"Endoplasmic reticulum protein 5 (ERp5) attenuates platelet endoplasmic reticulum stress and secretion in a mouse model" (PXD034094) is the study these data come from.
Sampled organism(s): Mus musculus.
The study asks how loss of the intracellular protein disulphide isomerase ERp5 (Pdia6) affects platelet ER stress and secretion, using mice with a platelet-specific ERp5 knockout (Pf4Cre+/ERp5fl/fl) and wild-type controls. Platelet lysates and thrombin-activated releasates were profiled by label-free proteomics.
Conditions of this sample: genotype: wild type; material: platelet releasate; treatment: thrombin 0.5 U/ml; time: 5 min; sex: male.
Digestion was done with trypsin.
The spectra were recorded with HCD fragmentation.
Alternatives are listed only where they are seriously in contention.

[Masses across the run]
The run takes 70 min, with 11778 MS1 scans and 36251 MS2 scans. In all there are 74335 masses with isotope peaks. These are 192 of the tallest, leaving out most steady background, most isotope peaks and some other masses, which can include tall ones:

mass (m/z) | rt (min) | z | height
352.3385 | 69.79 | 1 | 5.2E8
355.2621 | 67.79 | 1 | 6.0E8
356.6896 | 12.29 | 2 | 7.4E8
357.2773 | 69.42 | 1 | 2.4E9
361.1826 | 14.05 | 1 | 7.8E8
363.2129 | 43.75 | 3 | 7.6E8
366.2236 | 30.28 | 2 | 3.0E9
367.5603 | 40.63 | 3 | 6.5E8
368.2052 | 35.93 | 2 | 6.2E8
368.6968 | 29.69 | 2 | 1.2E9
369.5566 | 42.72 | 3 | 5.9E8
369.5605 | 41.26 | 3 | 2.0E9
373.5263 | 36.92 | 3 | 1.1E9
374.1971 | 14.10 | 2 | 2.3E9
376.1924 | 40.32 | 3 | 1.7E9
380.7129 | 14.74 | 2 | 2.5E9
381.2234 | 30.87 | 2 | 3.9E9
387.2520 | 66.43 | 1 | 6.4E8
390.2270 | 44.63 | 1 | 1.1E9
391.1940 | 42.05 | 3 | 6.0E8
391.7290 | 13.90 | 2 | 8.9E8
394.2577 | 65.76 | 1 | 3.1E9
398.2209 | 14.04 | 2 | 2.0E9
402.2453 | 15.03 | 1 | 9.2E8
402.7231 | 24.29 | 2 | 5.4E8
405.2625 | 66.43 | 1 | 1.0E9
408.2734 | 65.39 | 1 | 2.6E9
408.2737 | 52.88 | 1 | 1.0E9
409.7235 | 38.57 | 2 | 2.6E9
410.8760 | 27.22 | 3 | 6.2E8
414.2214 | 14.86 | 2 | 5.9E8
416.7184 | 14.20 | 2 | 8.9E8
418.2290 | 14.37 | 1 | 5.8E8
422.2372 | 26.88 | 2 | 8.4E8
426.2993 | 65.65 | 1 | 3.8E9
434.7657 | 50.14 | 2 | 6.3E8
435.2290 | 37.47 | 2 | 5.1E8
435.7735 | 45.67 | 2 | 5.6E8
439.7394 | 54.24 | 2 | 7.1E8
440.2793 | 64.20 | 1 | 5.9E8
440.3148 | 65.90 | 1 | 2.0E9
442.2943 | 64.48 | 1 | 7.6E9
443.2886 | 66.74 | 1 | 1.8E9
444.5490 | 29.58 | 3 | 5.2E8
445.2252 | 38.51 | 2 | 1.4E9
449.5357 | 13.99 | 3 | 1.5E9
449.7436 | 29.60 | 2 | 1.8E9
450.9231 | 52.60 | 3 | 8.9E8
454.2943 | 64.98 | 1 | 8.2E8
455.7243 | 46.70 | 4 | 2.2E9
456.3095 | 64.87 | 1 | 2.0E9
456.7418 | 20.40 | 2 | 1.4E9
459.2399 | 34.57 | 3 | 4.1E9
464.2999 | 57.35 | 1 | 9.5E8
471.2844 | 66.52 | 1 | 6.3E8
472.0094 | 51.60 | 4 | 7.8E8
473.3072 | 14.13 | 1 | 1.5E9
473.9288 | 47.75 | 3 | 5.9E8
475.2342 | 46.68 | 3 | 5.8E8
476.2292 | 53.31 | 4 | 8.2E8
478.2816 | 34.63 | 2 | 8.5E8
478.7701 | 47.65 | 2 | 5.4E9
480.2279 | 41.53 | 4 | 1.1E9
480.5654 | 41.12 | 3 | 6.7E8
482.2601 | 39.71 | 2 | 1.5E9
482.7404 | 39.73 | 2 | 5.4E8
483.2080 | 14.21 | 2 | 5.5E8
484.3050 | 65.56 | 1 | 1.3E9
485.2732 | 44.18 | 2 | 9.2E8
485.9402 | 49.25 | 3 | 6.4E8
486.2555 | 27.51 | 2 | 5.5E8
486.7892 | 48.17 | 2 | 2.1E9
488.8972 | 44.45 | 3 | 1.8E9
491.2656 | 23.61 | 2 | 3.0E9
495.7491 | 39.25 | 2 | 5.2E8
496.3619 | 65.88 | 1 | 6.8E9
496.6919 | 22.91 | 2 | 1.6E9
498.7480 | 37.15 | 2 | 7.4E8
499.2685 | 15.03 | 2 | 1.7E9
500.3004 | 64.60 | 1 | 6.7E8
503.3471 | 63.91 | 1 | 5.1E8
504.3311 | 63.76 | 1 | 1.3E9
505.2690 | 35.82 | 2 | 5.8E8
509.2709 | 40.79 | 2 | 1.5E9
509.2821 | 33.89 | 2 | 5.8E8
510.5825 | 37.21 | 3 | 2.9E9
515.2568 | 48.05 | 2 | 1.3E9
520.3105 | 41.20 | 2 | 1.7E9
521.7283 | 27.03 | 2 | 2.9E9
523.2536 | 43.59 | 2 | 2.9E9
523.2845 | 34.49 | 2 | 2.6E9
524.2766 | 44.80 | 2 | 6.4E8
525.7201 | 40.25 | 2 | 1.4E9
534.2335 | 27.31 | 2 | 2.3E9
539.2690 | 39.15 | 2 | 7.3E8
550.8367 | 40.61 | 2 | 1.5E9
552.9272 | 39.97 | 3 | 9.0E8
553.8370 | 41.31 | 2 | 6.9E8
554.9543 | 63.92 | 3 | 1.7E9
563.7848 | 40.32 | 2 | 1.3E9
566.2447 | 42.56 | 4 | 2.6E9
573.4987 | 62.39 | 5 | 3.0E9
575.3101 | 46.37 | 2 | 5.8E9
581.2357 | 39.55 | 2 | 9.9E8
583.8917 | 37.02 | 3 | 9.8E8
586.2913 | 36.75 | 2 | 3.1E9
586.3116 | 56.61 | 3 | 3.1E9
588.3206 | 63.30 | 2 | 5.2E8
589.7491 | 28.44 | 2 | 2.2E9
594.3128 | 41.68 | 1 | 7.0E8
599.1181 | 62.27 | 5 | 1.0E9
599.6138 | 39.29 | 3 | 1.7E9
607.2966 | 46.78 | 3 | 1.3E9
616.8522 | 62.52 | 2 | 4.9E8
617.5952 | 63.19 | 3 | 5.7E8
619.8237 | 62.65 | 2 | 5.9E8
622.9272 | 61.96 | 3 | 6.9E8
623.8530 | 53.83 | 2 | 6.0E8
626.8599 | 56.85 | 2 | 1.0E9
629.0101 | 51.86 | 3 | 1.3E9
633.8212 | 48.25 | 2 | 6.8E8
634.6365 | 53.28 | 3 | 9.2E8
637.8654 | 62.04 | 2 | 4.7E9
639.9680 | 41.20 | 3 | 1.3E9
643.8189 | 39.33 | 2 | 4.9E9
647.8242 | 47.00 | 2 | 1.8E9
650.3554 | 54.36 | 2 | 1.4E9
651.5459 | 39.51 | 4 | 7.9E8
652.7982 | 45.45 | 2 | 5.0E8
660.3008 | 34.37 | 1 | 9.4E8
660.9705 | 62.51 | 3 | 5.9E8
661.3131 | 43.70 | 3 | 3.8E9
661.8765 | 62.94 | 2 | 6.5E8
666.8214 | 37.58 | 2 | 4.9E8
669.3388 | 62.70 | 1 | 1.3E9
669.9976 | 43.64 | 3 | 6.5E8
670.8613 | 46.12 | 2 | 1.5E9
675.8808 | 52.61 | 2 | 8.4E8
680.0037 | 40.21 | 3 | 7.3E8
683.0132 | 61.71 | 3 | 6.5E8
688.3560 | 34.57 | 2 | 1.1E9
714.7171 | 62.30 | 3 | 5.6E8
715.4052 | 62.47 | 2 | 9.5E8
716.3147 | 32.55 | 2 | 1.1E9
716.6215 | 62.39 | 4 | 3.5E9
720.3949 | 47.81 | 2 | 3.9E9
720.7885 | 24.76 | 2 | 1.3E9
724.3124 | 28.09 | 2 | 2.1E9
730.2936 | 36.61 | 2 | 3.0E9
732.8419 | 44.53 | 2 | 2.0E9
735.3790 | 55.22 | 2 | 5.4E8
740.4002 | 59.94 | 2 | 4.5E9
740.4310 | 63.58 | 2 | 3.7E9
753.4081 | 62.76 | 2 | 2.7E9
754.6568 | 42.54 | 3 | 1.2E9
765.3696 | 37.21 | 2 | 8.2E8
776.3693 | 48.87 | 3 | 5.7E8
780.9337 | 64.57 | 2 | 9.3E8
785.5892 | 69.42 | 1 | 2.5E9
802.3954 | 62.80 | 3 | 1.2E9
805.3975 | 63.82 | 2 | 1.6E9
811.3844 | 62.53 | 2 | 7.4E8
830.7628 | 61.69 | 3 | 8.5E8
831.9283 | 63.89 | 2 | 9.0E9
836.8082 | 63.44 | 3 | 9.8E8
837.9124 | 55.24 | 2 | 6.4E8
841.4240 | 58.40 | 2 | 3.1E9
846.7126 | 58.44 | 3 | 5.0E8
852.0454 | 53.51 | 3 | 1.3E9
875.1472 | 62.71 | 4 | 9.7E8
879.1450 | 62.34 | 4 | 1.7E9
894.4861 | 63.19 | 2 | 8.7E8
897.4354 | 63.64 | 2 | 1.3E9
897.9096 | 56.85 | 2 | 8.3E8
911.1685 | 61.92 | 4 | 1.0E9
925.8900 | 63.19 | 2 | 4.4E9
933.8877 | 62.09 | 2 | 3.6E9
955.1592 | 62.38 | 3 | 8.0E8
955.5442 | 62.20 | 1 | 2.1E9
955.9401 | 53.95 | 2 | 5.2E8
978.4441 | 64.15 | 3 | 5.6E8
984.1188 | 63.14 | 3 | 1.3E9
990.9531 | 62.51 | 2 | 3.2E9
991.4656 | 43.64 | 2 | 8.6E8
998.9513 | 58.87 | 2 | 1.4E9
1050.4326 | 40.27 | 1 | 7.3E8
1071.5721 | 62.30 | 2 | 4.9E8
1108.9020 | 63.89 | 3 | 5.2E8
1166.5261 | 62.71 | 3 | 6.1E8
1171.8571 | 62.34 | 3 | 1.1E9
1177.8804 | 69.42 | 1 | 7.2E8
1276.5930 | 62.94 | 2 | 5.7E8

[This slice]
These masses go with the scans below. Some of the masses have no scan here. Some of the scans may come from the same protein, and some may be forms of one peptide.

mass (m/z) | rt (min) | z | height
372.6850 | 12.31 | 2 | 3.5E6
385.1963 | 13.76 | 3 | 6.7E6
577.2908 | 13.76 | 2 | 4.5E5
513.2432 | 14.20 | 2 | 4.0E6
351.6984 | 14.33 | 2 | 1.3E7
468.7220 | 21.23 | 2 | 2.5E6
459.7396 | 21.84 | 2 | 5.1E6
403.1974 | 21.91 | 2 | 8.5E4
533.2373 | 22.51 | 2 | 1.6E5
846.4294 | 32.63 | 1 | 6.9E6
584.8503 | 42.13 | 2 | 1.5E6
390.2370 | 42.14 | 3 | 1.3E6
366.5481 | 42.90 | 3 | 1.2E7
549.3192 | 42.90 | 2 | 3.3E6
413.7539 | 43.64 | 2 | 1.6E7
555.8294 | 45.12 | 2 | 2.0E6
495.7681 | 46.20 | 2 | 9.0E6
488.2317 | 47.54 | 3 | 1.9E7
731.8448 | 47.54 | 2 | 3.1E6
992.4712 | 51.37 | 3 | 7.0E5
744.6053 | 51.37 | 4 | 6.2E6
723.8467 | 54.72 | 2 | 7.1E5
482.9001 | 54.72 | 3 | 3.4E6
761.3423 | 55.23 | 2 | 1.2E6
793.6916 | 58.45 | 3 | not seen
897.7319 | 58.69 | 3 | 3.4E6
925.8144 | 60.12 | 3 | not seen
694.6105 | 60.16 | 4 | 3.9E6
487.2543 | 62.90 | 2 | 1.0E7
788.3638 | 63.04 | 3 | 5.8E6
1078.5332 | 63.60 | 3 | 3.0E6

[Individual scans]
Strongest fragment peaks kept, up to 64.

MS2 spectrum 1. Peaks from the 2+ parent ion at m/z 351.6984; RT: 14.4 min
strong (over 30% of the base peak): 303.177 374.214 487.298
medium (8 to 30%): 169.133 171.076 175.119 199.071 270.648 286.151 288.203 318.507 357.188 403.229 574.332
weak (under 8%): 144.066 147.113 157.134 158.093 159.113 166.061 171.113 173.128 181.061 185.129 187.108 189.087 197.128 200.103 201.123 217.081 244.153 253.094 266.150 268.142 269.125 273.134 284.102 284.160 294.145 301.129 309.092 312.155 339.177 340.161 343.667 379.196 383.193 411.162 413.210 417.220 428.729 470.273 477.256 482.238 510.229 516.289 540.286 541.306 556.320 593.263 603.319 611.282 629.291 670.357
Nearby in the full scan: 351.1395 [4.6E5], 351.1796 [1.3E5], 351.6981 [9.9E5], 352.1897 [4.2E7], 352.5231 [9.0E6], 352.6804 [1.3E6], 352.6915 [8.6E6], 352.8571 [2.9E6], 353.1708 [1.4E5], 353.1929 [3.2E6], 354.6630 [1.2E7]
Suggested sequence: VSVGGQR [95%]
From: Complement factor B (Cfb, P04186)
Peak annotations: 303.177 (y2), 175.119 (y1), 286.151 (y2-NH3), 158.093 (y1-NH3), 603.319 (y6), 516.289 (y5), 159.113 (a2), 417.220 (y4), 187.108 (b2)

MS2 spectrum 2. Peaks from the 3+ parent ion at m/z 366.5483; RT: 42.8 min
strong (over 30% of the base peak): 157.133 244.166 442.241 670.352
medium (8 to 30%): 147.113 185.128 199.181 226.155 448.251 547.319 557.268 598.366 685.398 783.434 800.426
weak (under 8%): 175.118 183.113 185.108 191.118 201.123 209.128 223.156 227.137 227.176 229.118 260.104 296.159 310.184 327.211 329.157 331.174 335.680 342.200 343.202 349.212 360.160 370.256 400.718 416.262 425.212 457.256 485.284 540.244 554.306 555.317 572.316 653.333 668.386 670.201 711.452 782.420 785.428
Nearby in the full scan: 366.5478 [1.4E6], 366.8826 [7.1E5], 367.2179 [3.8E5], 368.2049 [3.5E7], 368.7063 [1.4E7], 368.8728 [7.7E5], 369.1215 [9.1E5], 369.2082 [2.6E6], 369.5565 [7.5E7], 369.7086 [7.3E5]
Suggested sequence: ALLDIGRDPK [99%]
From: Complement factor B (Cfb, P04186)
Peak annotations: 244.166 (y2), 157.133 (a2), 442.241 (DIGR internal), 147.113 (y1), 185.128 (b2), 226.155 (y2-H2O), 800.426 (y7), 685.398 (y6), 448.251 (y8-H2O^2+), 199.181 (LL-CO internal), 572.316 (y5), 201.123 (LD-CO internal), 229.118 (LD internal), 329.157 (GRD internal), 457.256 (y8^2+), 327.211 (IGR internal), 343.202 (y6^2+), 342.200 (LLD internal), 227.176 (LL internal), 782.420 (y7-H2O), 227.137 (y2-NH3), 554.306 (y5-H2O), 400.718 (y7^2+)

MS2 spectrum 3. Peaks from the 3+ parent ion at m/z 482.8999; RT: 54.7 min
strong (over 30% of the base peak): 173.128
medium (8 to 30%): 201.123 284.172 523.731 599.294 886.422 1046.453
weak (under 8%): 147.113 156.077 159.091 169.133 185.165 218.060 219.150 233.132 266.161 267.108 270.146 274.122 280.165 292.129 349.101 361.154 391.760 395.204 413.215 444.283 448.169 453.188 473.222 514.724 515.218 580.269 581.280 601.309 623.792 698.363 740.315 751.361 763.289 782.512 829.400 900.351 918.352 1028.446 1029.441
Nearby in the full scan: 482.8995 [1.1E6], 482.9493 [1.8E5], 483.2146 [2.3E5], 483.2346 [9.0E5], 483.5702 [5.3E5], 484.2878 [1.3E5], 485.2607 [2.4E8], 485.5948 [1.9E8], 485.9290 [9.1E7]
Suggested sequence: SLSLC[+57.0215]GMVWEHK [99%]
From: Complement factor B (Cfb, P04186)
Peak annotations: 173.128 (a2), 201.123 (b2), 886.422 (y7), 1046.453 (y8), 284.172 (y2), 599.294 (y4), 523.731 (y8^2+), 698.363 (y5), 349.101 (C[+57.0215]GM internal), 266.161 (y2-H2O), 413.215 (y3), 147.113 (y1), 218.060 (C[+57.0215]G internal), 829.400 (y6), 395.204 (y3-H2O), 515.218 (y8-NH3^2+), 453.188 (WEH internal), 267.108 (EH internal), 580.269 (y9^2+), 159.091 (imm(W)), 623.792 (y10^2+), 361.154 (SLC[+57.0215] internal), 448.169 (C[+57.0215]GMV internal), 270.146 (b3-H2O), 274.122 (LC[+57.0215] internal), 1028.446 (y8-H2O), 581.280 (y4-H2O), 514.724 (y8-H2O^2+)

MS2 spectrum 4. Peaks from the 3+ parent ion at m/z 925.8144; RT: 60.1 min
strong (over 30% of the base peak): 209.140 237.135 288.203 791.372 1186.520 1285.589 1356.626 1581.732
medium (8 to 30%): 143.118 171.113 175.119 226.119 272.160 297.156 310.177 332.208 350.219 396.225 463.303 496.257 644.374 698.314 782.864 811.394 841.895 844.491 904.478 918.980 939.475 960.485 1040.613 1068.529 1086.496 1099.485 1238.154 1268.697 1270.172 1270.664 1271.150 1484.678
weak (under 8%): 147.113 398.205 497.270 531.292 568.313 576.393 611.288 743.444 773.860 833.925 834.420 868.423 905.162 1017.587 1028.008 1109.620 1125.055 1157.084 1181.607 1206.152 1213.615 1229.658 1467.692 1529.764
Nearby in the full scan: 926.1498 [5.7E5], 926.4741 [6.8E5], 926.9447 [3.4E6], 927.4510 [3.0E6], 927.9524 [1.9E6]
Suggested sequence: HVIIIM[+15.9949]TDGLHNM[+15.9949]GGNPVTVIQDIR [99%]
From: Complement factor B (Cfb, P04186)
Peak annotations: 237.135 (b2), 209.140 (a2), 288.203 (y2), 1040.613 (y9), 350.219 (b3), 1270.664 (y23^2+ 13C), 1238.154 (y23-CH4SO^2+), 332.208 (b3-H2O), 844.491 (y7), 463.303 (b4), 175.119 (y1), 1270.172 (y23^2+), 904.478 (precursor-CH4SO^3+), 644.374 (y5), 811.394 (b15^2+), 1268.697 (y12), 918.980 (y17^2+), 834.420 (y15^2+ 13C), 1529.764 (y14), 1213.615 (y22^2+), 531.292 (y4), 1157.084 (y21^2+), 868.423 (b16^2+), 743.444 (y6), 833.925 (y15^2+), 576.393 (b5), 1109.620 (b10)

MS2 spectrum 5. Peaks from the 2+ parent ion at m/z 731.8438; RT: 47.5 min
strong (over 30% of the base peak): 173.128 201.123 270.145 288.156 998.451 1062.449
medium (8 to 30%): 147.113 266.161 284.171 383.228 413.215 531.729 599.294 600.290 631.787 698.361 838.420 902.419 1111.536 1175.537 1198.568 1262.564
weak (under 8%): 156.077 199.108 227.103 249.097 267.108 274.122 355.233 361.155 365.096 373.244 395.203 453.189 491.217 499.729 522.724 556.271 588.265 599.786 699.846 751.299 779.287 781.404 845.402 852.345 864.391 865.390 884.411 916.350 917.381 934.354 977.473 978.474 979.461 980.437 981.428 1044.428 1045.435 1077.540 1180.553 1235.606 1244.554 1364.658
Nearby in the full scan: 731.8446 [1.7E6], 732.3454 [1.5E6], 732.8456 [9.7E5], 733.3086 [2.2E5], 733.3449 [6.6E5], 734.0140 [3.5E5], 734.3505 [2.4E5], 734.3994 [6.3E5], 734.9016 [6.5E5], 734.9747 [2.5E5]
Compared with scan 3, this peptide measures about 16.00 Da heavier. The peaks in common include scan 3's b2, y1, y2, y3, y4 and y5. Moved by the same mass, divided by the ion's charge: scan 3's y6 to 845.402, y7 to 902.419, y8 to 1062.449, y8^2+ to 531.729, y9^2+ to 588.265.
Suggested sequence: SLSLC[+57.0215]GM[+15.9949]VWEHK [99%]
From: Complement factor B (Cfb, P04186)
Peak annotations: 173.128 (a2), 201.123 (b2), 1062.449 (y8), 288.156 (b3), 998.451 (y8-CH4SO), 270.145 (b3-H2O), 902.419 (y7), 284.171 (y2), 1262.564 (y10), 838.420 (y7-CH4SO), 599.294 (y4), 1198.568 (y10-CH4SO), 531.729 (y8^2+), 631.787 (y10^2+), 413.215 (y3), 147.113 (y1), 383.228 (b4-H2O), 698.361 (y5), 1175.537 (y9), 266.161 (y2-H2O), 600.290 (y10-CH4SO^2+ 13C), 1111.536 (y9-CH4SO), 499.729 (y8-CH4SO^2+), 599.786 (y10-CH4SO^2+), 588.265 (y9^2+), 395.203 (y3-H2O), 845.402 (y6), 864.391 (b8), 361.155 (SLC[+57.0215] internal), 781.404 (y6-CH4SO), 556.271 (y9-CH4SO^2+), 1244.554 (y10-H2O), 365.096 (C[+57.0215]GM[+15.9949] internal), 249.097 (EH-H2O internal), 267.108 (EH internal), 884.411 (y7-H2O), 699.846 (precursor-CH4SO^2+), 522.724 (y8-H2O^2+), 274.122 (LC[+57.0215] internal), 453.189 (WEH internal)

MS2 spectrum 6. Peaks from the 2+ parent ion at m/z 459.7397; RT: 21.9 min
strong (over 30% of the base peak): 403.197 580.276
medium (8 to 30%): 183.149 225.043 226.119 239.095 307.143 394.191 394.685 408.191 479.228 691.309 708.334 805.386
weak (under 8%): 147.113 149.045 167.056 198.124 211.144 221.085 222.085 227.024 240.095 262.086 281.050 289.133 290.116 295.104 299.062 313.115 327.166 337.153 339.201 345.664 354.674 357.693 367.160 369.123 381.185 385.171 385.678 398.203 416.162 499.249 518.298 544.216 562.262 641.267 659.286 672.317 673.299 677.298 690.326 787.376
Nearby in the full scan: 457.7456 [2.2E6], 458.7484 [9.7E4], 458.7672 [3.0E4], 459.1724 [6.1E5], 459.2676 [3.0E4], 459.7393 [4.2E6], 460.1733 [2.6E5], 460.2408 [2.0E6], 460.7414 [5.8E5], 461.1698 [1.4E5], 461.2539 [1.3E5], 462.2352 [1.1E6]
Suggested sequence: LPQTATC[+57.0215]K [99%]
From: Complement factor B (Cfb, P04186)
Peak annotations: 403.197 (y7^2+), 580.276 (y5), 708.334 (y6), 394.685 (y7-NH3^2+), 805.386 (y7), 226.119 (PQ internal), 691.309 (y6-NH3), 394.191 (y7-H2O^2+), 479.228 (y4), 183.149 (a2), 408.191 (y3), 307.143 (y2), 690.326 (y6-H2O), 147.113 (y1), 345.664 (y6-H2O^2+), 211.144 (b2), 198.124 (PQ-CO internal), 327.166 (PQT internal), 562.262 (y5-H2O), 499.249 (PQTAT internal), 262.086 (TC[+57.0215] internal), 787.376 (y7-H2O), 339.201 (b3), 289.133 (y2-H2O), 398.203 (PQTA internal), 354.674 (y6^2+), 290.116 (y2-NH3), 659.286 (PQTATC[+57.0215] internal)

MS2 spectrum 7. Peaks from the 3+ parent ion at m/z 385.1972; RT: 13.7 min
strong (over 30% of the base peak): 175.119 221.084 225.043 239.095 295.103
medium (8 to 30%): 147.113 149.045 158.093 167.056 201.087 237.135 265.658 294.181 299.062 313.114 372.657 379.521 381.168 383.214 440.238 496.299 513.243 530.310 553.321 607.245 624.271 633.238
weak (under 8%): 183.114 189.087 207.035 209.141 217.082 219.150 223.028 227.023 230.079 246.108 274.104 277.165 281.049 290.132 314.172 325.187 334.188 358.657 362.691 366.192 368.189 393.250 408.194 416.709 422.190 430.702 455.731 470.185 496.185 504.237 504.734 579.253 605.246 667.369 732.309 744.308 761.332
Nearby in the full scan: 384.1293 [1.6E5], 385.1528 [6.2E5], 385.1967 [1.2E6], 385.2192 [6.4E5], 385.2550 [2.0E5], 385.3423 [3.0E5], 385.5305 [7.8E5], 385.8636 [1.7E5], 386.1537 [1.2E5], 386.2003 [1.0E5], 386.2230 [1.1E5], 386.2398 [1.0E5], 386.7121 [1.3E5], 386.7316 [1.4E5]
Suggested sequence: KDNEHHVFK [99%]
From: Complement factor B (Cfb, P04186)
Peak annotations: 147.113 (y1), 294.181 (y2), 513.243 (y8^2+), 372.657 (b6-NH3^2+), 624.271 (b5), 265.658 (y4^2+), 379.521 (precursor-NH3^3+), 607.245 (b5-NH3), 381.168 (b6^2+), 530.310 (y4), 504.734 (y8-NH3^2+), 393.250 (y3), 470.185 (b4-NH3), 422.190 (b7-NH3^2+), 455.731 (y7^2+), 504.237 (b8^2+), 761.332 (b6), 667.369 (y5), 334.188 (y5^2+), 430.702 (b7^2+), 744.308 (b6-NH3)

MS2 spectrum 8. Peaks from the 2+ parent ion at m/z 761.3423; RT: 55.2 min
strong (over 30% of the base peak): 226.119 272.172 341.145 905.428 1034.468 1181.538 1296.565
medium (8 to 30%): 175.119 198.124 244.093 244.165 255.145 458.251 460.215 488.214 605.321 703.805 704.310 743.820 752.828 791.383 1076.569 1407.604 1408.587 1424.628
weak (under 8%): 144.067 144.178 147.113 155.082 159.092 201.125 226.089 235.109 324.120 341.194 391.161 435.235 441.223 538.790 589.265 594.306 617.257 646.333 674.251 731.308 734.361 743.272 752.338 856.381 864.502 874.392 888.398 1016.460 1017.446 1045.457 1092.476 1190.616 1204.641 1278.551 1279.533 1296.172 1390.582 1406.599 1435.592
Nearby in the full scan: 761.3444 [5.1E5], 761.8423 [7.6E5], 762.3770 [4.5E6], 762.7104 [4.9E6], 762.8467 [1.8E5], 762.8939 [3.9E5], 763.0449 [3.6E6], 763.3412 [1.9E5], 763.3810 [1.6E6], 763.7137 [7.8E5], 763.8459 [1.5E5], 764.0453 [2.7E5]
Suggested sequence: PQDFENGEFWPR [99%]
From: Complement factor B (Cfb, P04186)
Peak annotations: 1296.565 (y10), 226.119 (b2), 905.428 (y7), 341.145 (b3), 1181.538 (y9), 1034.468 (y8), 272.172 (y2), 791.383 (y6), 1424.628 (y11), 198.124 (a2), 752.828 (precursor-NH3^2+), 605.321 (y4), 1407.604 (y11-NH3), 458.251 (y3), 244.093 (QD internal), 255.145 (y2-NH3), 175.119 (y1), 704.310 (y11-H2O^2+ 13C), 703.805 (y11-H2O^2+), 488.214 (b4), 617.257 (b5), 324.120 (b3-NH3), 159.092 (imm(W)), 1279.533 (y10-NH3), 734.361 (y5), 752.338 (precursor-H2O^2+), 1017.446 (y8-NH3), 1016.460 (y8-H2O), 391.161 (QDF internal), 1278.551 (y10-H2O), 888.398 (y7-NH3), 441.223 (y3-NH3), 589.265 (a5)

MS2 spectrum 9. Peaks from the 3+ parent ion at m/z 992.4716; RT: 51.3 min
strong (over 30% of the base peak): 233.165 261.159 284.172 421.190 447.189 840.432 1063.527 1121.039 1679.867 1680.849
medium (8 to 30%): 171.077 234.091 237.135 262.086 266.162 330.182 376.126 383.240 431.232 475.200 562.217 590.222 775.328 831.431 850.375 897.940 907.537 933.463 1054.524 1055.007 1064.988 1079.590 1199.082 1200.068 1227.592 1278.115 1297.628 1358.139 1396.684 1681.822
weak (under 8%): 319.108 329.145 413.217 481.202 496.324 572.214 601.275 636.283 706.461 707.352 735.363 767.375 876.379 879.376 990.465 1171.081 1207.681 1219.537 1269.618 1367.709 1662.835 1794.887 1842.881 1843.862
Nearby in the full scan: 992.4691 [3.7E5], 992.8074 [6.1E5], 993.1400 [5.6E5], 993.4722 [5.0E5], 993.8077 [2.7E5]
Suggested sequence: FLC[+57.0215]TGGVDPYADPNTC[+57.0215]KGDSGGPLIVHK [99%]
From: Complement factor B (Cfb, P04186)
Peak annotations: 1063.527 (y20^2+), 233.165 (a2), 840.432 (y16^2+), 1679.867 (y16), 284.172 (y2), 261.159 (b2), 447.189 (DPYA internal), 421.190 (b3), 1121.039 (y21^2+), 1227.592 (y24^2+), 383.240 (y3), 1079.590 (y11), 907.537 (y9), 1278.115 (y25^2+), 1055.007 (y20-NH3^2+), 933.463 (y18^2+), 266.162 (y2-H2O), 897.940 (y17^2+), 376.126 (NTC[+57.0215] internal), 262.086 (C[+57.0215]T internal), 234.091 (C[+57.0215]T-CO internal), 1054.524 (y20-H2O^2+), 831.431 (y16-H2O^2+), 850.375 (b8), 1358.139 (y26^2+), 237.135 (VH internal), 1199.082 (y23^2+), 1794.887 (y17), 1207.681 (y12), 1367.709 (y13), 319.108 (C[+57.0215]TG internal), 1662.835 (y16-NH3), 496.324 (y4), 636.283 (b6), 706.461 (y6), 1269.618 (y25-NH3^2+), 329.145 (GGVD internal), 601.275 (PNTC[+57.0215]K internal)

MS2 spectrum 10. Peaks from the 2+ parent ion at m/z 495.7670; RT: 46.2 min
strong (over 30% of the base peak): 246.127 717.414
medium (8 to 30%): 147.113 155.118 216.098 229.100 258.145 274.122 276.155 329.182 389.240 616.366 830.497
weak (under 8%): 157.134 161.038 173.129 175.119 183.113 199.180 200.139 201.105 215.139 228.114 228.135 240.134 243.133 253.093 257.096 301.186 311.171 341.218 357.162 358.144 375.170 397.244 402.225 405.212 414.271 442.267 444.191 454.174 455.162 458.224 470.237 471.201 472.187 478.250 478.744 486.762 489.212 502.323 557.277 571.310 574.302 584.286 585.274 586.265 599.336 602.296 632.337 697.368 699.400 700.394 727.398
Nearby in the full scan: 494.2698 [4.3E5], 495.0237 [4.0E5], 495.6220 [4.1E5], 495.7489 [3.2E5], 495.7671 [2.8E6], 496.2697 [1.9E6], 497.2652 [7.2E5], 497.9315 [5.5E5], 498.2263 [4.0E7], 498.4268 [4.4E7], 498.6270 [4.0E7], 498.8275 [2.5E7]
Suggested sequence: C[+57.0215]LTNLIEK [99%]
From: Complement factor B (Cfb, P04186)
Peak annotations: 246.127 (a2), 717.414 (y6), 329.182 (LTN internal), 147.113 (y1), 276.155 (y2), 258.145 (y2-H2O), 216.098 (TN internal), 389.240 (y3), 274.122 (b2), 830.497 (y7), 616.366 (y5), 442.267 (LTNL internal), 502.323 (y4), 585.274 (b5-NH3), 602.296 (b5), 486.762 (precursor-H2O^2+), 375.170 (b3), 584.286 (b5-H2O), 472.187 (b4-NH3), 471.201 (b4-H2O), 700.394 (y6-NH3), 341.218 (NLI internal), 489.212 (b4), 311.171 (LTN-H2O internal), 228.135 (NL internal), 243.133 (IE internal), 200.139 (NL-CO internal), 599.336 (y5-NH3), 699.400 (y6-H2O), 357.162 (b3-H2O), 697.368 (b6-H2O), 215.139 (LT internal), 574.302 (a5)

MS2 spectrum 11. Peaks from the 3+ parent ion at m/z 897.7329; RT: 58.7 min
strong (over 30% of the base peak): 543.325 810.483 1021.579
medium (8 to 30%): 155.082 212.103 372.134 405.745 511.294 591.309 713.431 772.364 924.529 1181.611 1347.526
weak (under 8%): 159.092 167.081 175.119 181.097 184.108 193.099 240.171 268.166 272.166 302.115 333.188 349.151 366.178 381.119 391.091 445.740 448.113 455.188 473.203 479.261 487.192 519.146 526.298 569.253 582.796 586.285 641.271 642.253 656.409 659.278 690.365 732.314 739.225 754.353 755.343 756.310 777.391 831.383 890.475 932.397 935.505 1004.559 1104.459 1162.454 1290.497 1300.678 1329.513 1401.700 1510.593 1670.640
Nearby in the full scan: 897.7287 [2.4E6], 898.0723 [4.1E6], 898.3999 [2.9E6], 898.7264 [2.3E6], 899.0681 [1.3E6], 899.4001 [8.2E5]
Suggested sequence: WDGQTAIC[+57.0215]DDGAGYC[+57.0215]PNPGIPIGTR [99%]
From: Complement factor B (Cfb, P04186)
Peak annotations: 543.325 (y5), 1021.579 (y10), 810.483 (y8), 212.103 (PN internal), 1181.611 (y11), 405.745 (y8^2+), 1347.526 (b13), 155.082 (PG internal), 772.364 (b7), 511.294 (y10^2+), 924.529 (y9), 713.431 (y7), 372.134 (C[+57.0215]PN internal), 591.309 (y11^2+), 659.278 (b6), 333.188 (y3), 272.166 (y5^2+), 184.108 (PN-CO internal), 366.178 (PNPG internal), 656.409 (y6), 268.166 (PGI internal), 1004.559 (y10-NH3), 754.353 (b7-H2O), 159.092 (imm(W)), 349.151 (GAGY internal), 175.119 (y1), 526.298 (y5-NH3), 1401.700 (y13), 487.192 (b4), 755.343 (b7-NH3), 641.271 (b6-H2O), 1329.513 (b13-H2O), 1510.593 (b14), 302.115 (b2), 479.261 (PNPGI internal), 642.253 (b6-NH3), 932.397 (b8), 1290.497 (b12), 582.796 (y11-NH3^2+), 1162.454 (b10), 391.091 (C[+57.0215]DD internal), 448.113 (C[+57.0215]DDG internal)

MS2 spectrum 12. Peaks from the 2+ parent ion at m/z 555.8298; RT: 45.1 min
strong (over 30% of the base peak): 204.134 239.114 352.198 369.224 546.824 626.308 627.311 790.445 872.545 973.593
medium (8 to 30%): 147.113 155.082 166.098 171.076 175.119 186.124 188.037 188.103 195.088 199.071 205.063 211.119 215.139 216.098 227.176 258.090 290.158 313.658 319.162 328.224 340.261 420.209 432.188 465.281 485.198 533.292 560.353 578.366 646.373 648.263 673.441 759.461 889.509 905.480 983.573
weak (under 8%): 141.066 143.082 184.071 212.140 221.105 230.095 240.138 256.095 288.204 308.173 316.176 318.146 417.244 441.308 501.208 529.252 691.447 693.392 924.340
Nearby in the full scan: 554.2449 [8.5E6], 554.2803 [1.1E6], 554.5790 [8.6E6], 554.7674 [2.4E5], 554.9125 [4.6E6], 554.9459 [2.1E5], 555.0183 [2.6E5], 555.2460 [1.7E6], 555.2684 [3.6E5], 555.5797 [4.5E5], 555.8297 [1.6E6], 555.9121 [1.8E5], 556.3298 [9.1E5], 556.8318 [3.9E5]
Suggested sequence: HTIILLTDGK [99%]
From: a variant or close relative of Complement factor B (Cfb, P04186)
Peak annotations: 239.114 (b2), 204.134 (y2), 546.824 (precursor-H2O^2+), 973.593 (y9), 872.545 (y8), 352.198 (b3), 420.209 (y4), 759.461 (y7), 147.113 (y1), 646.373 (y6), 319.162 (y3), 578.366 (b5), 533.292 (y5), 465.281 (b4), 889.509 (b8-H2O), 211.119 (a2), 328.224 (TII internal), 186.124 (y2-H2O), 227.176 (II internal), 340.261 (IIL internal), 673.441 (b6-H2O), 560.353 (b5-H2O), 215.139 (TI internal), 441.308 (TIIL internal), 691.447 (b6), 221.105 (b2-H2O)
Probable second peptide in the scan: NTDPGYNC[+57.0215]LPC[+57.0215]PPR, 3+, precursor 554.24. Ions: 175.119 (y1), 216.098 (b2), 369.224 (y3), 485.198 (b5), 529.252 (y4), 626.308 (y5), 648.263 (b6)

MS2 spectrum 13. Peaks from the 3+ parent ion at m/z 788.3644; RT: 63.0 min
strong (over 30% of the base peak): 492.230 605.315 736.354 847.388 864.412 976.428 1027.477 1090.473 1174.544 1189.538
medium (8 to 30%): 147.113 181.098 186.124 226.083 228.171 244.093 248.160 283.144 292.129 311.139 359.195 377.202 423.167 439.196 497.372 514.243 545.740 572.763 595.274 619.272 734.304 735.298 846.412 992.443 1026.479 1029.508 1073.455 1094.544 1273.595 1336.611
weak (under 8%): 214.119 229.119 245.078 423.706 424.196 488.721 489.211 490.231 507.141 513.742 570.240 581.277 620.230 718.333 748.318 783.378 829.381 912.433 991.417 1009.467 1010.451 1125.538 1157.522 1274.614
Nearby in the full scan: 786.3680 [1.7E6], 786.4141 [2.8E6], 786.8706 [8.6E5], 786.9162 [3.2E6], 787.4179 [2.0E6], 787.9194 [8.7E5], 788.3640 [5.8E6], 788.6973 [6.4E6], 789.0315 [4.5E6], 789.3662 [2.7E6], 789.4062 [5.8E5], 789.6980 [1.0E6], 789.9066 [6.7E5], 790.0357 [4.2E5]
Suggested sequence: VKDM[+15.9949]EDLENVFYQMIDETK [99%]
From: Complement factor B (Cfb, P04186)
Peak annotations: 1027.477 (y8), 1174.544 (y9), 1090.473 (b9), 736.354 (y6), 847.388 (b7), 864.412 (y7), 492.230 (y4), 605.315 (y5), 976.428 (b8), 1189.538 (b10), 545.740 (b9^2+), 248.160 (y2), 292.129 (YQ internal), 734.304 (b6), 283.144 (FY-CO internal), 595.274 (b10^2+), 147.113 (y1), 439.196 (FYQ internal), 377.202 (y3), 186.124 (NV-CO internal), 244.093 (EN internal), 846.412 (y7-H2O), 1073.455 (b9-NH3), 1026.479 (b9-CH4SO), 359.195 (y3-H2O), 1336.611 (b11), 619.272 (b5), 226.083 (EN-H2O internal), 311.139 (FY internal), 423.167 (YQM internal), 228.171 (b2), 514.243 (y8^2+), 829.381 (b7-H2O), 1010.451 (y8-NH3), 245.078 (ED internal), 1157.522 (y9-NH3), 488.721 (b8^2+), 1125.538 (b10-CH4SO), 214.119 (NV internal), 1009.467 (y8-H2O), 229.119 (DL internal), 507.141 (DM[+15.9949]ED internal), 424.196 (b7^2+), 570.240 (FYQM internal), 490.231 (b4), 912.433 (b8-CH4SO), 423.706 (y7-H2O^2+)

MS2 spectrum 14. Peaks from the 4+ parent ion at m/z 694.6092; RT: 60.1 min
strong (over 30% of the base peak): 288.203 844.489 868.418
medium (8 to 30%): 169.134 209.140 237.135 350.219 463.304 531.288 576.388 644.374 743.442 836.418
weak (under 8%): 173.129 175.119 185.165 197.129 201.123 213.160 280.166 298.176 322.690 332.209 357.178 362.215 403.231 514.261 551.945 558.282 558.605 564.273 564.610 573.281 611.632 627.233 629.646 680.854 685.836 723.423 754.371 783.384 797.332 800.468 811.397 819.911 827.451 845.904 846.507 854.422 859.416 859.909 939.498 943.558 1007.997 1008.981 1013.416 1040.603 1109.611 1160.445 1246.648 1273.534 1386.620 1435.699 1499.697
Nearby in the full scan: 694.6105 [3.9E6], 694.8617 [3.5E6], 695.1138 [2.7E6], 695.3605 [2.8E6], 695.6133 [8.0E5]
The same neutral mass as scan 4, at another charge and at about the same time. The peaks in common include that scan's b16^2+, y1, y2, y4, y5, y6, y7 and y9.
Suggested sequence: HVIIIM[+15.9949]TDGLHNM[+15.9949]GGNPVTVIQDIR [99%]
From: Complement factor B (Cfb, P04186)
Peak annotations: 844.489 (y7), 868.418 (b16^2+), 288.203 (y2), 237.135 (b2), 644.374 (y5), 743.442 (y6), 209.140 (a2), 169.134 (PV-CO internal), 531.288 (y4), 350.219 (b3), 576.388 (b5), 463.304 (b4), 280.166 (PVT-H2O internal), 811.397 (b15^2+), 332.209 (b3-H2O), 859.909 (b16-NH3^2+), 173.129 (VT-CO internal), 175.119 (y1), 362.215 (b6^2+), 201.123 (VT internal), 403.231 (y3), 754.371 (b13^2+), 859.416 (b16-H2O^2+), 1007.997 (b19-H2O^2+), 680.854 (b12^2+), 723.423 (b6), 185.165 (VI-CO internal), 939.498 (b8), 197.129 (PV internal), 943.558 (y8), 1040.603 (y9), 514.261 (y4-NH3), 298.176 (PVT internal), 213.160 (VI internal), 1109.611 (b10), 322.690 (y5^2+), 611.632 (b17^3+), 357.178 (IQD internal)

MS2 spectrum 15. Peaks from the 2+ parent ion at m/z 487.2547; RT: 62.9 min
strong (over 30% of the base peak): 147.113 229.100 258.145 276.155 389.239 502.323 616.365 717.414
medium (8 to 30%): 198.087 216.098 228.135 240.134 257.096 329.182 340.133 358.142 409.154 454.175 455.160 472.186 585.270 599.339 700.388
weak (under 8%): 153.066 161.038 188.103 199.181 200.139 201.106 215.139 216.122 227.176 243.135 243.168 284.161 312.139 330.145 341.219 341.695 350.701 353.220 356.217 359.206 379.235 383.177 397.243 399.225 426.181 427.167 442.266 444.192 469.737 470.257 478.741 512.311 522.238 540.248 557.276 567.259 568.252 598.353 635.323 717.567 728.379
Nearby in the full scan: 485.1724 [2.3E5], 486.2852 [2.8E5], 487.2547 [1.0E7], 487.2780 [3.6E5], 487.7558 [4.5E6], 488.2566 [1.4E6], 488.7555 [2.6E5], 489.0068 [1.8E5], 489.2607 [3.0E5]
Against scan 10, this peptide measures about 17.02 Da lighter. Recurring here: scan 10's y1, y2, y3, y4, y5 and y6. Shifted by that mass: that scan's b2 to 257.096, b3 to 358.142, b4 to 472.186, b5 to 585.270.
Suggested sequence: C[+39.9949]LTNLIEK [75%]
From: Complement factor B (Cfb, P04186), if the peptide is right
Peak annotations: 229.100 (a2), 258.145 (y2-H2O), 147.113 (y1), 276.155 (y2), 717.414 (y6), 616.365 (y5), 502.323 (y4), 389.239 (y3), 216.098 (TN internal), 358.142 (b3), 585.270 (b5), 329.182 (LTN internal), 454.175 (b4-H2O), 472.186 (b4), 455.160 (b4-NH3), 340.133 (b3-H2O), 228.135 (NL internal), 700.388 (y6-NH3), 198.087 (TN-H2O internal), 599.339 (y5-NH3), 257.096 (b2), 341.219 (NLI internal), 243.135 (IE internal), 200.139 (NL-CO internal), 567.259 (b5-H2O), 215.139 (LT internal), 227.176 (LI internal), 350.701 (y6-NH3^2+), 470.257 (NLIE internal), 199.181 (LI-CO internal), 478.741 (precursor-NH3^2+), 442.266 (LTNL internal), 444.192 (a4), 188.103 (TN-CO internal), 330.145 (a3), 557.276 (a5), 356.217 (LIE internal), 598.353 (y5-H2O)

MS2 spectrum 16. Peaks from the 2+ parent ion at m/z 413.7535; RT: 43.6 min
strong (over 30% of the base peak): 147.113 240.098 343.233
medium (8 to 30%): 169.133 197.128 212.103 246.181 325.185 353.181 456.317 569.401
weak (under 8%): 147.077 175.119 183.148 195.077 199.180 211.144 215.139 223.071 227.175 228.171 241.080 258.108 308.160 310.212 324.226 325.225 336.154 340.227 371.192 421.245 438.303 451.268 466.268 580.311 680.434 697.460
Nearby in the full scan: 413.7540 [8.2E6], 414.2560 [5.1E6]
Suggested sequence: EQLLPVK [99%]
From: Complement factor B (Cfb, P04186)
Peak annotations: 343.233 (y3), 240.098 (b2-H2O), 147.113 (y1), 353.181 (b3-H2O), 456.317 (y4), 169.133 (PV-CO internal), 197.128 (PV internal), 569.401 (y5), 246.181 (y2), 258.108 (b2), 680.434 (y6-NH3), 211.144 (LP internal), 199.180 (LL-CO internal), 371.192 (b3), 310.212 (LPV internal), 325.225 (y3-H2O), 241.080 (b2-NH3), 227.175 (LL internal), 183.148 (LP-CO internal), 324.226 (LLP internal), 228.171 (y2-H2O), 466.268 (b4-H2O), 697.460 (y6)

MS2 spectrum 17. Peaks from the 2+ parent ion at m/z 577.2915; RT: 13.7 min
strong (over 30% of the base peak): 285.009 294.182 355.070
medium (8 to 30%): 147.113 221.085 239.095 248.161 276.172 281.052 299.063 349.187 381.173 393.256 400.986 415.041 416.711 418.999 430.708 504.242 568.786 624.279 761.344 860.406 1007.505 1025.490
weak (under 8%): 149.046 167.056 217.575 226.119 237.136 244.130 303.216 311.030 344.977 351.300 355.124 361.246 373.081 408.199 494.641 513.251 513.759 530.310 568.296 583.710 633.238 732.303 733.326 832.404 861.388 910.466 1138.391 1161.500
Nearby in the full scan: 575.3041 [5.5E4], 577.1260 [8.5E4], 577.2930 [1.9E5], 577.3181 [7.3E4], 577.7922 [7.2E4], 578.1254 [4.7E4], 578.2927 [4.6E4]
Same neutral mass as scan 7, at another charge and at about the same time. Shared peaks include that scan's b6^2+, b7^2+, b8^2+, y1, y2, y3, y4 and y8^2+.
Suggested sequence: KDNEHHVFK [99%]
From: Complement factor B (Cfb, P04186)
Peak annotations: 294.182 (y2), 147.113 (y1), 860.406 (b7), 761.344 (b6), 1025.490 (y8), 624.279 (b5), 381.173 (b6^2+), 568.786 (precursor-NH3^2+), 430.708 (b7^2+), 504.242 (b8^2+), 393.256 (y3), 276.172 (y2-H2O), 568.296 (precursor-H2O^2+), 910.466 (y7), 530.310 (y4), 513.251 (y8^2+), 226.119 (b2-H2O), 244.130 (b2)

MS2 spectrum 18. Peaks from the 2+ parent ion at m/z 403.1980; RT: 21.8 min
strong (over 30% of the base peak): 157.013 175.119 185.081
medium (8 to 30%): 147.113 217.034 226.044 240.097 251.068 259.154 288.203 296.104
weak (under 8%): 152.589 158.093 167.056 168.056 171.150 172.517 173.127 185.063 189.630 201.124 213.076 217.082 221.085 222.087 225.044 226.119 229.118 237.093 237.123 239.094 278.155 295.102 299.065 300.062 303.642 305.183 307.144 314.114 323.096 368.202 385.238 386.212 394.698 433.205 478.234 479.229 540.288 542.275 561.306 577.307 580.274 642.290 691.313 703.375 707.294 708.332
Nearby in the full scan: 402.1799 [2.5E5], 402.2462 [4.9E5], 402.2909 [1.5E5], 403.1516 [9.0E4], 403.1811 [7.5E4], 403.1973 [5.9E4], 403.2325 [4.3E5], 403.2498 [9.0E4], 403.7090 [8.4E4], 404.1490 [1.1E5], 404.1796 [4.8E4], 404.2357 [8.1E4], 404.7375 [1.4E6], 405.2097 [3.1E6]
Compared with scan 6, the neutral mass is about 113.08 Da lighter. Recurring here: that scan's y1, y2, y4, y5 and y6. Moved by the same mass: scan 6's b3 to 226.119 (b2 here).
Suggested sequence: PQTATC[+57.0215]K [80%]
From: Complement factor B (Cfb, P04186), if the peptide is right
Peak annotations: 147.113 (y1), 580.274 (y5), 307.144 (y2), 226.119 (b2), 691.313 (y6-NH3), 708.332 (y6), 479.229 (y4)

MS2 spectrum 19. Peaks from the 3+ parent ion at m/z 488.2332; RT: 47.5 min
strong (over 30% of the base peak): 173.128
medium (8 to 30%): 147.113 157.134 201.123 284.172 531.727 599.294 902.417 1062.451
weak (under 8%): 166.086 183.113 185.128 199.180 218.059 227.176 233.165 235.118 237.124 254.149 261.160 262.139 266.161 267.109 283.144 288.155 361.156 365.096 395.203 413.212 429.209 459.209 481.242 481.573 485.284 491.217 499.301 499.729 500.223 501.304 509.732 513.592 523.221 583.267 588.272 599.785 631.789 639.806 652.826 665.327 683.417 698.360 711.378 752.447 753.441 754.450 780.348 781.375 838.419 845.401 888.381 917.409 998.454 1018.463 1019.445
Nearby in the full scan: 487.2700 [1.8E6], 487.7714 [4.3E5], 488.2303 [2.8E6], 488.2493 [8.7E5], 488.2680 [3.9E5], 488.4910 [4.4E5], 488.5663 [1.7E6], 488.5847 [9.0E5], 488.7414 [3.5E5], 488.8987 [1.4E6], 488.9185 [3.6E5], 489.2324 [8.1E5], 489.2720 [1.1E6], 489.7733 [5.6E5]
Same neutral mass as scan 5, in a different charge state and at about the same time. The peaks in common include scan 5's y4, y5, y6, y7, y8, y8^2+, y9^2+ and y10^2+.
Suggested sequence: SLSLC[+57.0215]GM[+15.9949]VWEHK [99%]
From: Complement factor B (Cfb, P04186)
Peak annotations: 173.128 (a2), 201.123 (b2), 1062.451 (y8), 531.727 (y8^2+), 284.172 (y2), 599.294 (y4), 902.417 (y7), 147.113 (y1), 499.729 (y8-CH4SO^2+), 998.454 (y8-CH4SO), 838.419 (y7-CH4SO), 698.360 (y5), 413.212 (y3), 183.113 (b2-H2O), 266.161 (y2-H2O), 599.785 (y10-CH4SO^2+), 631.789 (y10^2+), 365.096 (C[+57.0215]GM[+15.9949] internal), 395.203 (y3-H2O), 218.059 (C[+57.0215]G internal), 588.272 (y9^2+), 288.155 (b3), 361.156 (SLC[+57.0215] internal), 845.401 (y6), 523.221 (y8-NH3^2+), 267.109 (EH internal)

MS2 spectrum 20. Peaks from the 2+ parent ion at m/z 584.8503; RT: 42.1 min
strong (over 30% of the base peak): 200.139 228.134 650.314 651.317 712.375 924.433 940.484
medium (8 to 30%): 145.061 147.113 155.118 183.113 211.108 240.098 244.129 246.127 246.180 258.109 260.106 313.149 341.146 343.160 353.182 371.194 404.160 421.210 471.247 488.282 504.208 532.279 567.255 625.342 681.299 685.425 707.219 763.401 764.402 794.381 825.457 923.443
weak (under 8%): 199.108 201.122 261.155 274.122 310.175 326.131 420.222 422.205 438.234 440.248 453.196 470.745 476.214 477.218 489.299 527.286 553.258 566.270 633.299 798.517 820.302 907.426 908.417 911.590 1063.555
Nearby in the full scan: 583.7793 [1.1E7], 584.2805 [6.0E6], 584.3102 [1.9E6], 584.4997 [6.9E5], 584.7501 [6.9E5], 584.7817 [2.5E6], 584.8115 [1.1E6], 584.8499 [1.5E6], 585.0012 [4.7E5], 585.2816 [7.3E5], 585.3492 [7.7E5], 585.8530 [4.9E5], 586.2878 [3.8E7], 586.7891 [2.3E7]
Relative to scan 16, this peptide measures about 342.19 Da heavier. The peaks in common include scan 16's b2, b3, y1 and y2. Shifted by that mass: scan 16's y3 to 685.425 (y6 here), y4 to 798.517 (y7 here), y5 to 911.590 (y8 here).
Suggested sequence: EQLLPVKDVK [90%]
From: Complement factor B (Cfb, P04186)
Peak annotations: 147.113 (y1), 685.425 (y6), 353.182 (b3-H2O), 258.109 (b2), 240.098 (b2-H2O), 246.180 (y2), 371.194 (b3), 911.590 (y8), 798.517 (y7), 489.299 (y4)
Probable second peptide in the scan: SGVC[+57.0215]IPDQYK, 2+, precursor 583.78. Ions: 145.061 (b2), 244.129 (b3), 310.175 (y2), 404.160 (b4), 438.234 (y3), 553.258 (y4), 650.314 (y5), 763.401 (y6)

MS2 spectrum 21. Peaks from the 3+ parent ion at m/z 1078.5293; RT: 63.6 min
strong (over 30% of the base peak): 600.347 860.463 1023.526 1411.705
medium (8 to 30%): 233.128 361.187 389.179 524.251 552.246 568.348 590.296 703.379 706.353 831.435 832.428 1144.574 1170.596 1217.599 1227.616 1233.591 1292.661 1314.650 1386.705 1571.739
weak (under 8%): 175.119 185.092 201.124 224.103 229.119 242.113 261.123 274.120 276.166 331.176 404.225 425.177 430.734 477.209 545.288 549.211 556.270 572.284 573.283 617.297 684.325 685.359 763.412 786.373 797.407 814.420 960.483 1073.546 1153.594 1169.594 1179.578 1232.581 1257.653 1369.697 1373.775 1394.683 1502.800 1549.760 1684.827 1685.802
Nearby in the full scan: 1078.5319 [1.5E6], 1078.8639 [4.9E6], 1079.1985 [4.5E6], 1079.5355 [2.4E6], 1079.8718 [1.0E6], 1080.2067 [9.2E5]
Suggested sequence: GGSFQLLQGGQALEYLC[+57.0215]PSGFYPYPVQTR [99%]
From: Complement factor B (Cfb, P04186)
Peak annotations: 860.463 (y7), 1411.705 (y12), 600.347 (y5), 1023.526 (y8), 1571.739 (y13), 1227.616 (y10), 703.379 (b7), 1386.705 (b14), 590.296 (b6), 1170.596 (y9), 706.353 (y12^2+), 1314.650 (y11), 831.435 (b8), 1144.574 (b12), 233.128 (YP-CO internal), 552.246 (PSGFY internal), 1073.546 (b11), 242.113 (PSG internal), 404.225 (y3), 786.373 (y13^2+), 1684.827 (y14), 763.412 (y6), 261.123 (YP internal), 477.209 (b5), 1257.653 (b13), 1549.760 (b15), 175.119 (y1), 430.734 (y7^2+), 224.103 (PSG-H2O internal), 814.420 (b8-NH3), 185.092 (PS internal), 276.166 (y2), 274.120 (LC[+57.0215] internal), 1394.683 (y12-NH3), 572.284 (b6-H2O)

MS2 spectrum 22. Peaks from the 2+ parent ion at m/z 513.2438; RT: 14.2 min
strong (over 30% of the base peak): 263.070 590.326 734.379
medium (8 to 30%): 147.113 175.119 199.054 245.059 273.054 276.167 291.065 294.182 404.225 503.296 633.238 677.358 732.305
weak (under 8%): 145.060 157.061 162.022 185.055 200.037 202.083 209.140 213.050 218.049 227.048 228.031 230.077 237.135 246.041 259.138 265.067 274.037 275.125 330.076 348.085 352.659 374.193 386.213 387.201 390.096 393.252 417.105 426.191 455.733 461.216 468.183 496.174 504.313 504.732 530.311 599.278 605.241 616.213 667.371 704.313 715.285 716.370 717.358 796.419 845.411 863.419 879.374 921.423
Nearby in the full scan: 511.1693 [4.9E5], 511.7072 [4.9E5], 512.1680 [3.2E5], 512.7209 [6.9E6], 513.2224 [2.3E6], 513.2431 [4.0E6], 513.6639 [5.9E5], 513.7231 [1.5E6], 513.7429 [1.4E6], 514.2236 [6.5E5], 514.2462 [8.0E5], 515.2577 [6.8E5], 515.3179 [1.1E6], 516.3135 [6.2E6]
Relative to scan 17, this peptide measures about 128.10 Da lighter. Shared peaks include that scan's y1, y2, y3 and y4. Moved by the same mass: that scan's b5 to 496.174 (b4 here), b6 to 633.238 (b5 here), b7 to 732.305 (b6 here).
Suggested sequence: DNEHHVFK [99%]
From: Complement factor B (Cfb, P04186)
Peak annotations: 147.113 (y1), 633.238 (b5), 294.182 (y2), 732.305 (b6), 496.174 (b4), 230.077 (b2), 530.311 (y4), 667.371 (y5), 605.241 (a5), 879.374 (b7), 455.733 (y7^2+), 796.419 (y6), 393.252 (y3), 704.313 (a6), 504.732 (precursor-NH3^2+), 468.183 (a4), 616.213 (b5-NH3), 213.050 (b2-NH3), 202.083 (a2), 715.285 (b6-NH3)
Probable second peptide in the scan: C[+57.0215]EGSSVQTR, 2+, precursor 512.23. Ions: 175.119 (y1), 276.167 (y2), 404.225 (y3), 503.296 (y4), 590.326 (y5), 677.358 (y6), 734.379 (y7), 863.419 (y8)

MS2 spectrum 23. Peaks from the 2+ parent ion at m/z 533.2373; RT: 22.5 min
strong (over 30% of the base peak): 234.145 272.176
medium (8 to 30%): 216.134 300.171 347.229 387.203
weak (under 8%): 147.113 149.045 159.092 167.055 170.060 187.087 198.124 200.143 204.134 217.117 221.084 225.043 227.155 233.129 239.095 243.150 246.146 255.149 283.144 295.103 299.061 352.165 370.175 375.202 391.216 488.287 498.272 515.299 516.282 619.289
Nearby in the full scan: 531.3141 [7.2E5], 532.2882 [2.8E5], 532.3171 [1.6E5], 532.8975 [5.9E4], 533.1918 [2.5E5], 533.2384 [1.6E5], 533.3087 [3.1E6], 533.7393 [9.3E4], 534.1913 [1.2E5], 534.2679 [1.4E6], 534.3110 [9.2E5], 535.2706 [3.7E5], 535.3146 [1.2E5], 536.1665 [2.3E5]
Suggested sequence: PYADPNTC[+57.0215]K [35%]
From: Complement factor B (Cfb, P04186), if the peptide is right
Peak annotations: 147.113 (y1), 619.289 (y5), 233.129 (a2)

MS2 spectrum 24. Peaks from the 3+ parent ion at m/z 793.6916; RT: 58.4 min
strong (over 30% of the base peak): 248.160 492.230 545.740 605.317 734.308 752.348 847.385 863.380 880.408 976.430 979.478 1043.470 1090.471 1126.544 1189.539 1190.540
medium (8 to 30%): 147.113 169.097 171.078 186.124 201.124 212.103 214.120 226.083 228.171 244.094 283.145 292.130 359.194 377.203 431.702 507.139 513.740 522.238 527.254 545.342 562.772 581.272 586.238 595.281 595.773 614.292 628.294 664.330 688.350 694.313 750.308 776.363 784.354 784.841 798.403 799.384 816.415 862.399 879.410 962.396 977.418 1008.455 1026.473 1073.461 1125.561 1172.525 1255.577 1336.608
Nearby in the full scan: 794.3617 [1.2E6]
Against scan 13, this peptide measures about 15.98 Da heavier. Shared peaks include that scan's b9^2+, b10, b11, y1, y2, y3, y4 and y5. Shifted by that mass, divided by the ion's charge: that scan's y6 to 752.348, y7 to 880.408, y8 to 1043.470, y8^2+ to 522.238, y9 to 1190.540.
Suggested sequence: VKDM[+15.9949]EDLENVFYQM[+15.9949]IDETK [99%]
From: Complement factor B (Cfb, P04186)
Peak annotations: 1190.540 (y9), 1090.471 (b9), 1043.470 (y8), 1126.544 (y9-CH4SO), 979.478 (y8-CH4SO), 976.430 (b8), 752.348 (y6), 880.408 (y7), 492.230 (y4), 1189.539 (b10), 605.317 (y5), 847.385 (b7), 545.740 (b9^2+), 734.308 (b6), 248.160 (y2), 863.380 (y7-NH3), 816.415 (y7-CH4SO), 688.350 (y6-CH4SO), 147.113 (y1), 186.124 (NV-CO internal), 292.130 (YQ internal), 522.238 (y8^2+), 1026.473 (b9-CH4SO), 377.203 (y3), 1336.608 (b11), 862.399 (y7-H2O), 359.194 (y3-H2O), 595.773 (y9^2+), 226.083 (EN-H2O internal), 228.171 (b2), 244.094 (EN internal), 214.120 (NV internal), 507.139 (DM[+15.9949]ED internal), 431.702 (y7-H2O^2+)

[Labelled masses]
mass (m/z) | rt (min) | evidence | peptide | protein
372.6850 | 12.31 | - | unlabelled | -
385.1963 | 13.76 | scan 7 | KDNEHHVFK | Cfb
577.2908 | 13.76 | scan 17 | KDNEHHVFK | Cfb
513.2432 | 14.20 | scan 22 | DNEHHVFK | Cfb
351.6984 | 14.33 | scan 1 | VSVGGQR | Cfb
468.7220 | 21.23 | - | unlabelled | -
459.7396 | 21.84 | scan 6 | LPQTATC[+57.0215]K | Cfb
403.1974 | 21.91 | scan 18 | PQTATC[+57.0215]K (uncertain) | Cfb, if the peptide is right
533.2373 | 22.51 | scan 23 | PYADPNTC[+57.0215]K (only a guess) | Cfb, if the peptide is right
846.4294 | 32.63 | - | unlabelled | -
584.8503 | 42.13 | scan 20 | EQLLPVKDVK | Cfb
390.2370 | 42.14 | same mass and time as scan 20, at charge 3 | EQLLPVKDVK | Cfb
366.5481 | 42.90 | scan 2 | ALLDIGRDPK | Cfb
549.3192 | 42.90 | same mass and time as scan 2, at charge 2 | ALLDIGRDPK | Cfb
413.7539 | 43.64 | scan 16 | EQLLPVK | Cfb
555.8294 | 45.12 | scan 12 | HTIILLTDGK | a variant or close relative of Cfb
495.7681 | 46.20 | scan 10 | C[+57.0215]LTNLIEK | Cfb
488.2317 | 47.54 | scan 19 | SLSLC[+57.0215]GM[+15.9949]VWEHK | Cfb
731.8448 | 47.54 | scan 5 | SLSLC[+57.0215]GM[+15.9949]VWEHK | Cfb
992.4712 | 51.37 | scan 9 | FLC[+57.0215]TGGVDPYADPNTC[+57.0215]KGDSGGPLIVHK | Cfb
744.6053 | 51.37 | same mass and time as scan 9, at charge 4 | FLC[+57.0215]TGGVDPYADPNTC[+57.0215]KGDSGGPLIVHK | Cfb
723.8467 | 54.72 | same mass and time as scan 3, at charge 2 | SLSLC[+57.0215]GMVWEHK | Cfb
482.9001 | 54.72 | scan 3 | SLSLC[+57.0215]GMVWEHK | Cfb
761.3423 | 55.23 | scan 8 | PQDFENGEFWPR | Cfb
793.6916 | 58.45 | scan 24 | VKDM[+15.9949]EDLENVFYQM[+15.9949]IDETK | Cfb
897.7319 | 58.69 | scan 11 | WDGQTAIC[+57.0215]DDGAGYC[+57.0215]PNPGIPIGTR | Cfb
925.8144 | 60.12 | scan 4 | HVIIIM[+15.9949]TDGLHNM[+15.9949]GGNPVTVIQDIR | Cfb
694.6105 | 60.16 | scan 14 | HVIIIM[+15.9949]TDGLHNM[+15.9949]GGNPVTVIQDIR | Cfb
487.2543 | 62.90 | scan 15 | C[+39.9949]LTNLIEK (uncertain) | Cfb, if the peptide is right
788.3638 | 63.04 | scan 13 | VKDM[+15.9949]EDLENVFYQMIDETK | Cfb
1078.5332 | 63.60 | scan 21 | GGSFQLLQGGQALEYLC[+57.0215]PSGFYPYPVQTR | Cfb

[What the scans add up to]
- Scans 1, 2, 3, 4, 5, 6, 7, 8, 9, 10, 11, 12, 13, 14, 16, 17, 19, 20, 21, 22 and 24: 16 peptides of Complement factor B (Cfb, P04186) or of its close relatives. Scans 15, 18 and 23 may belong here too.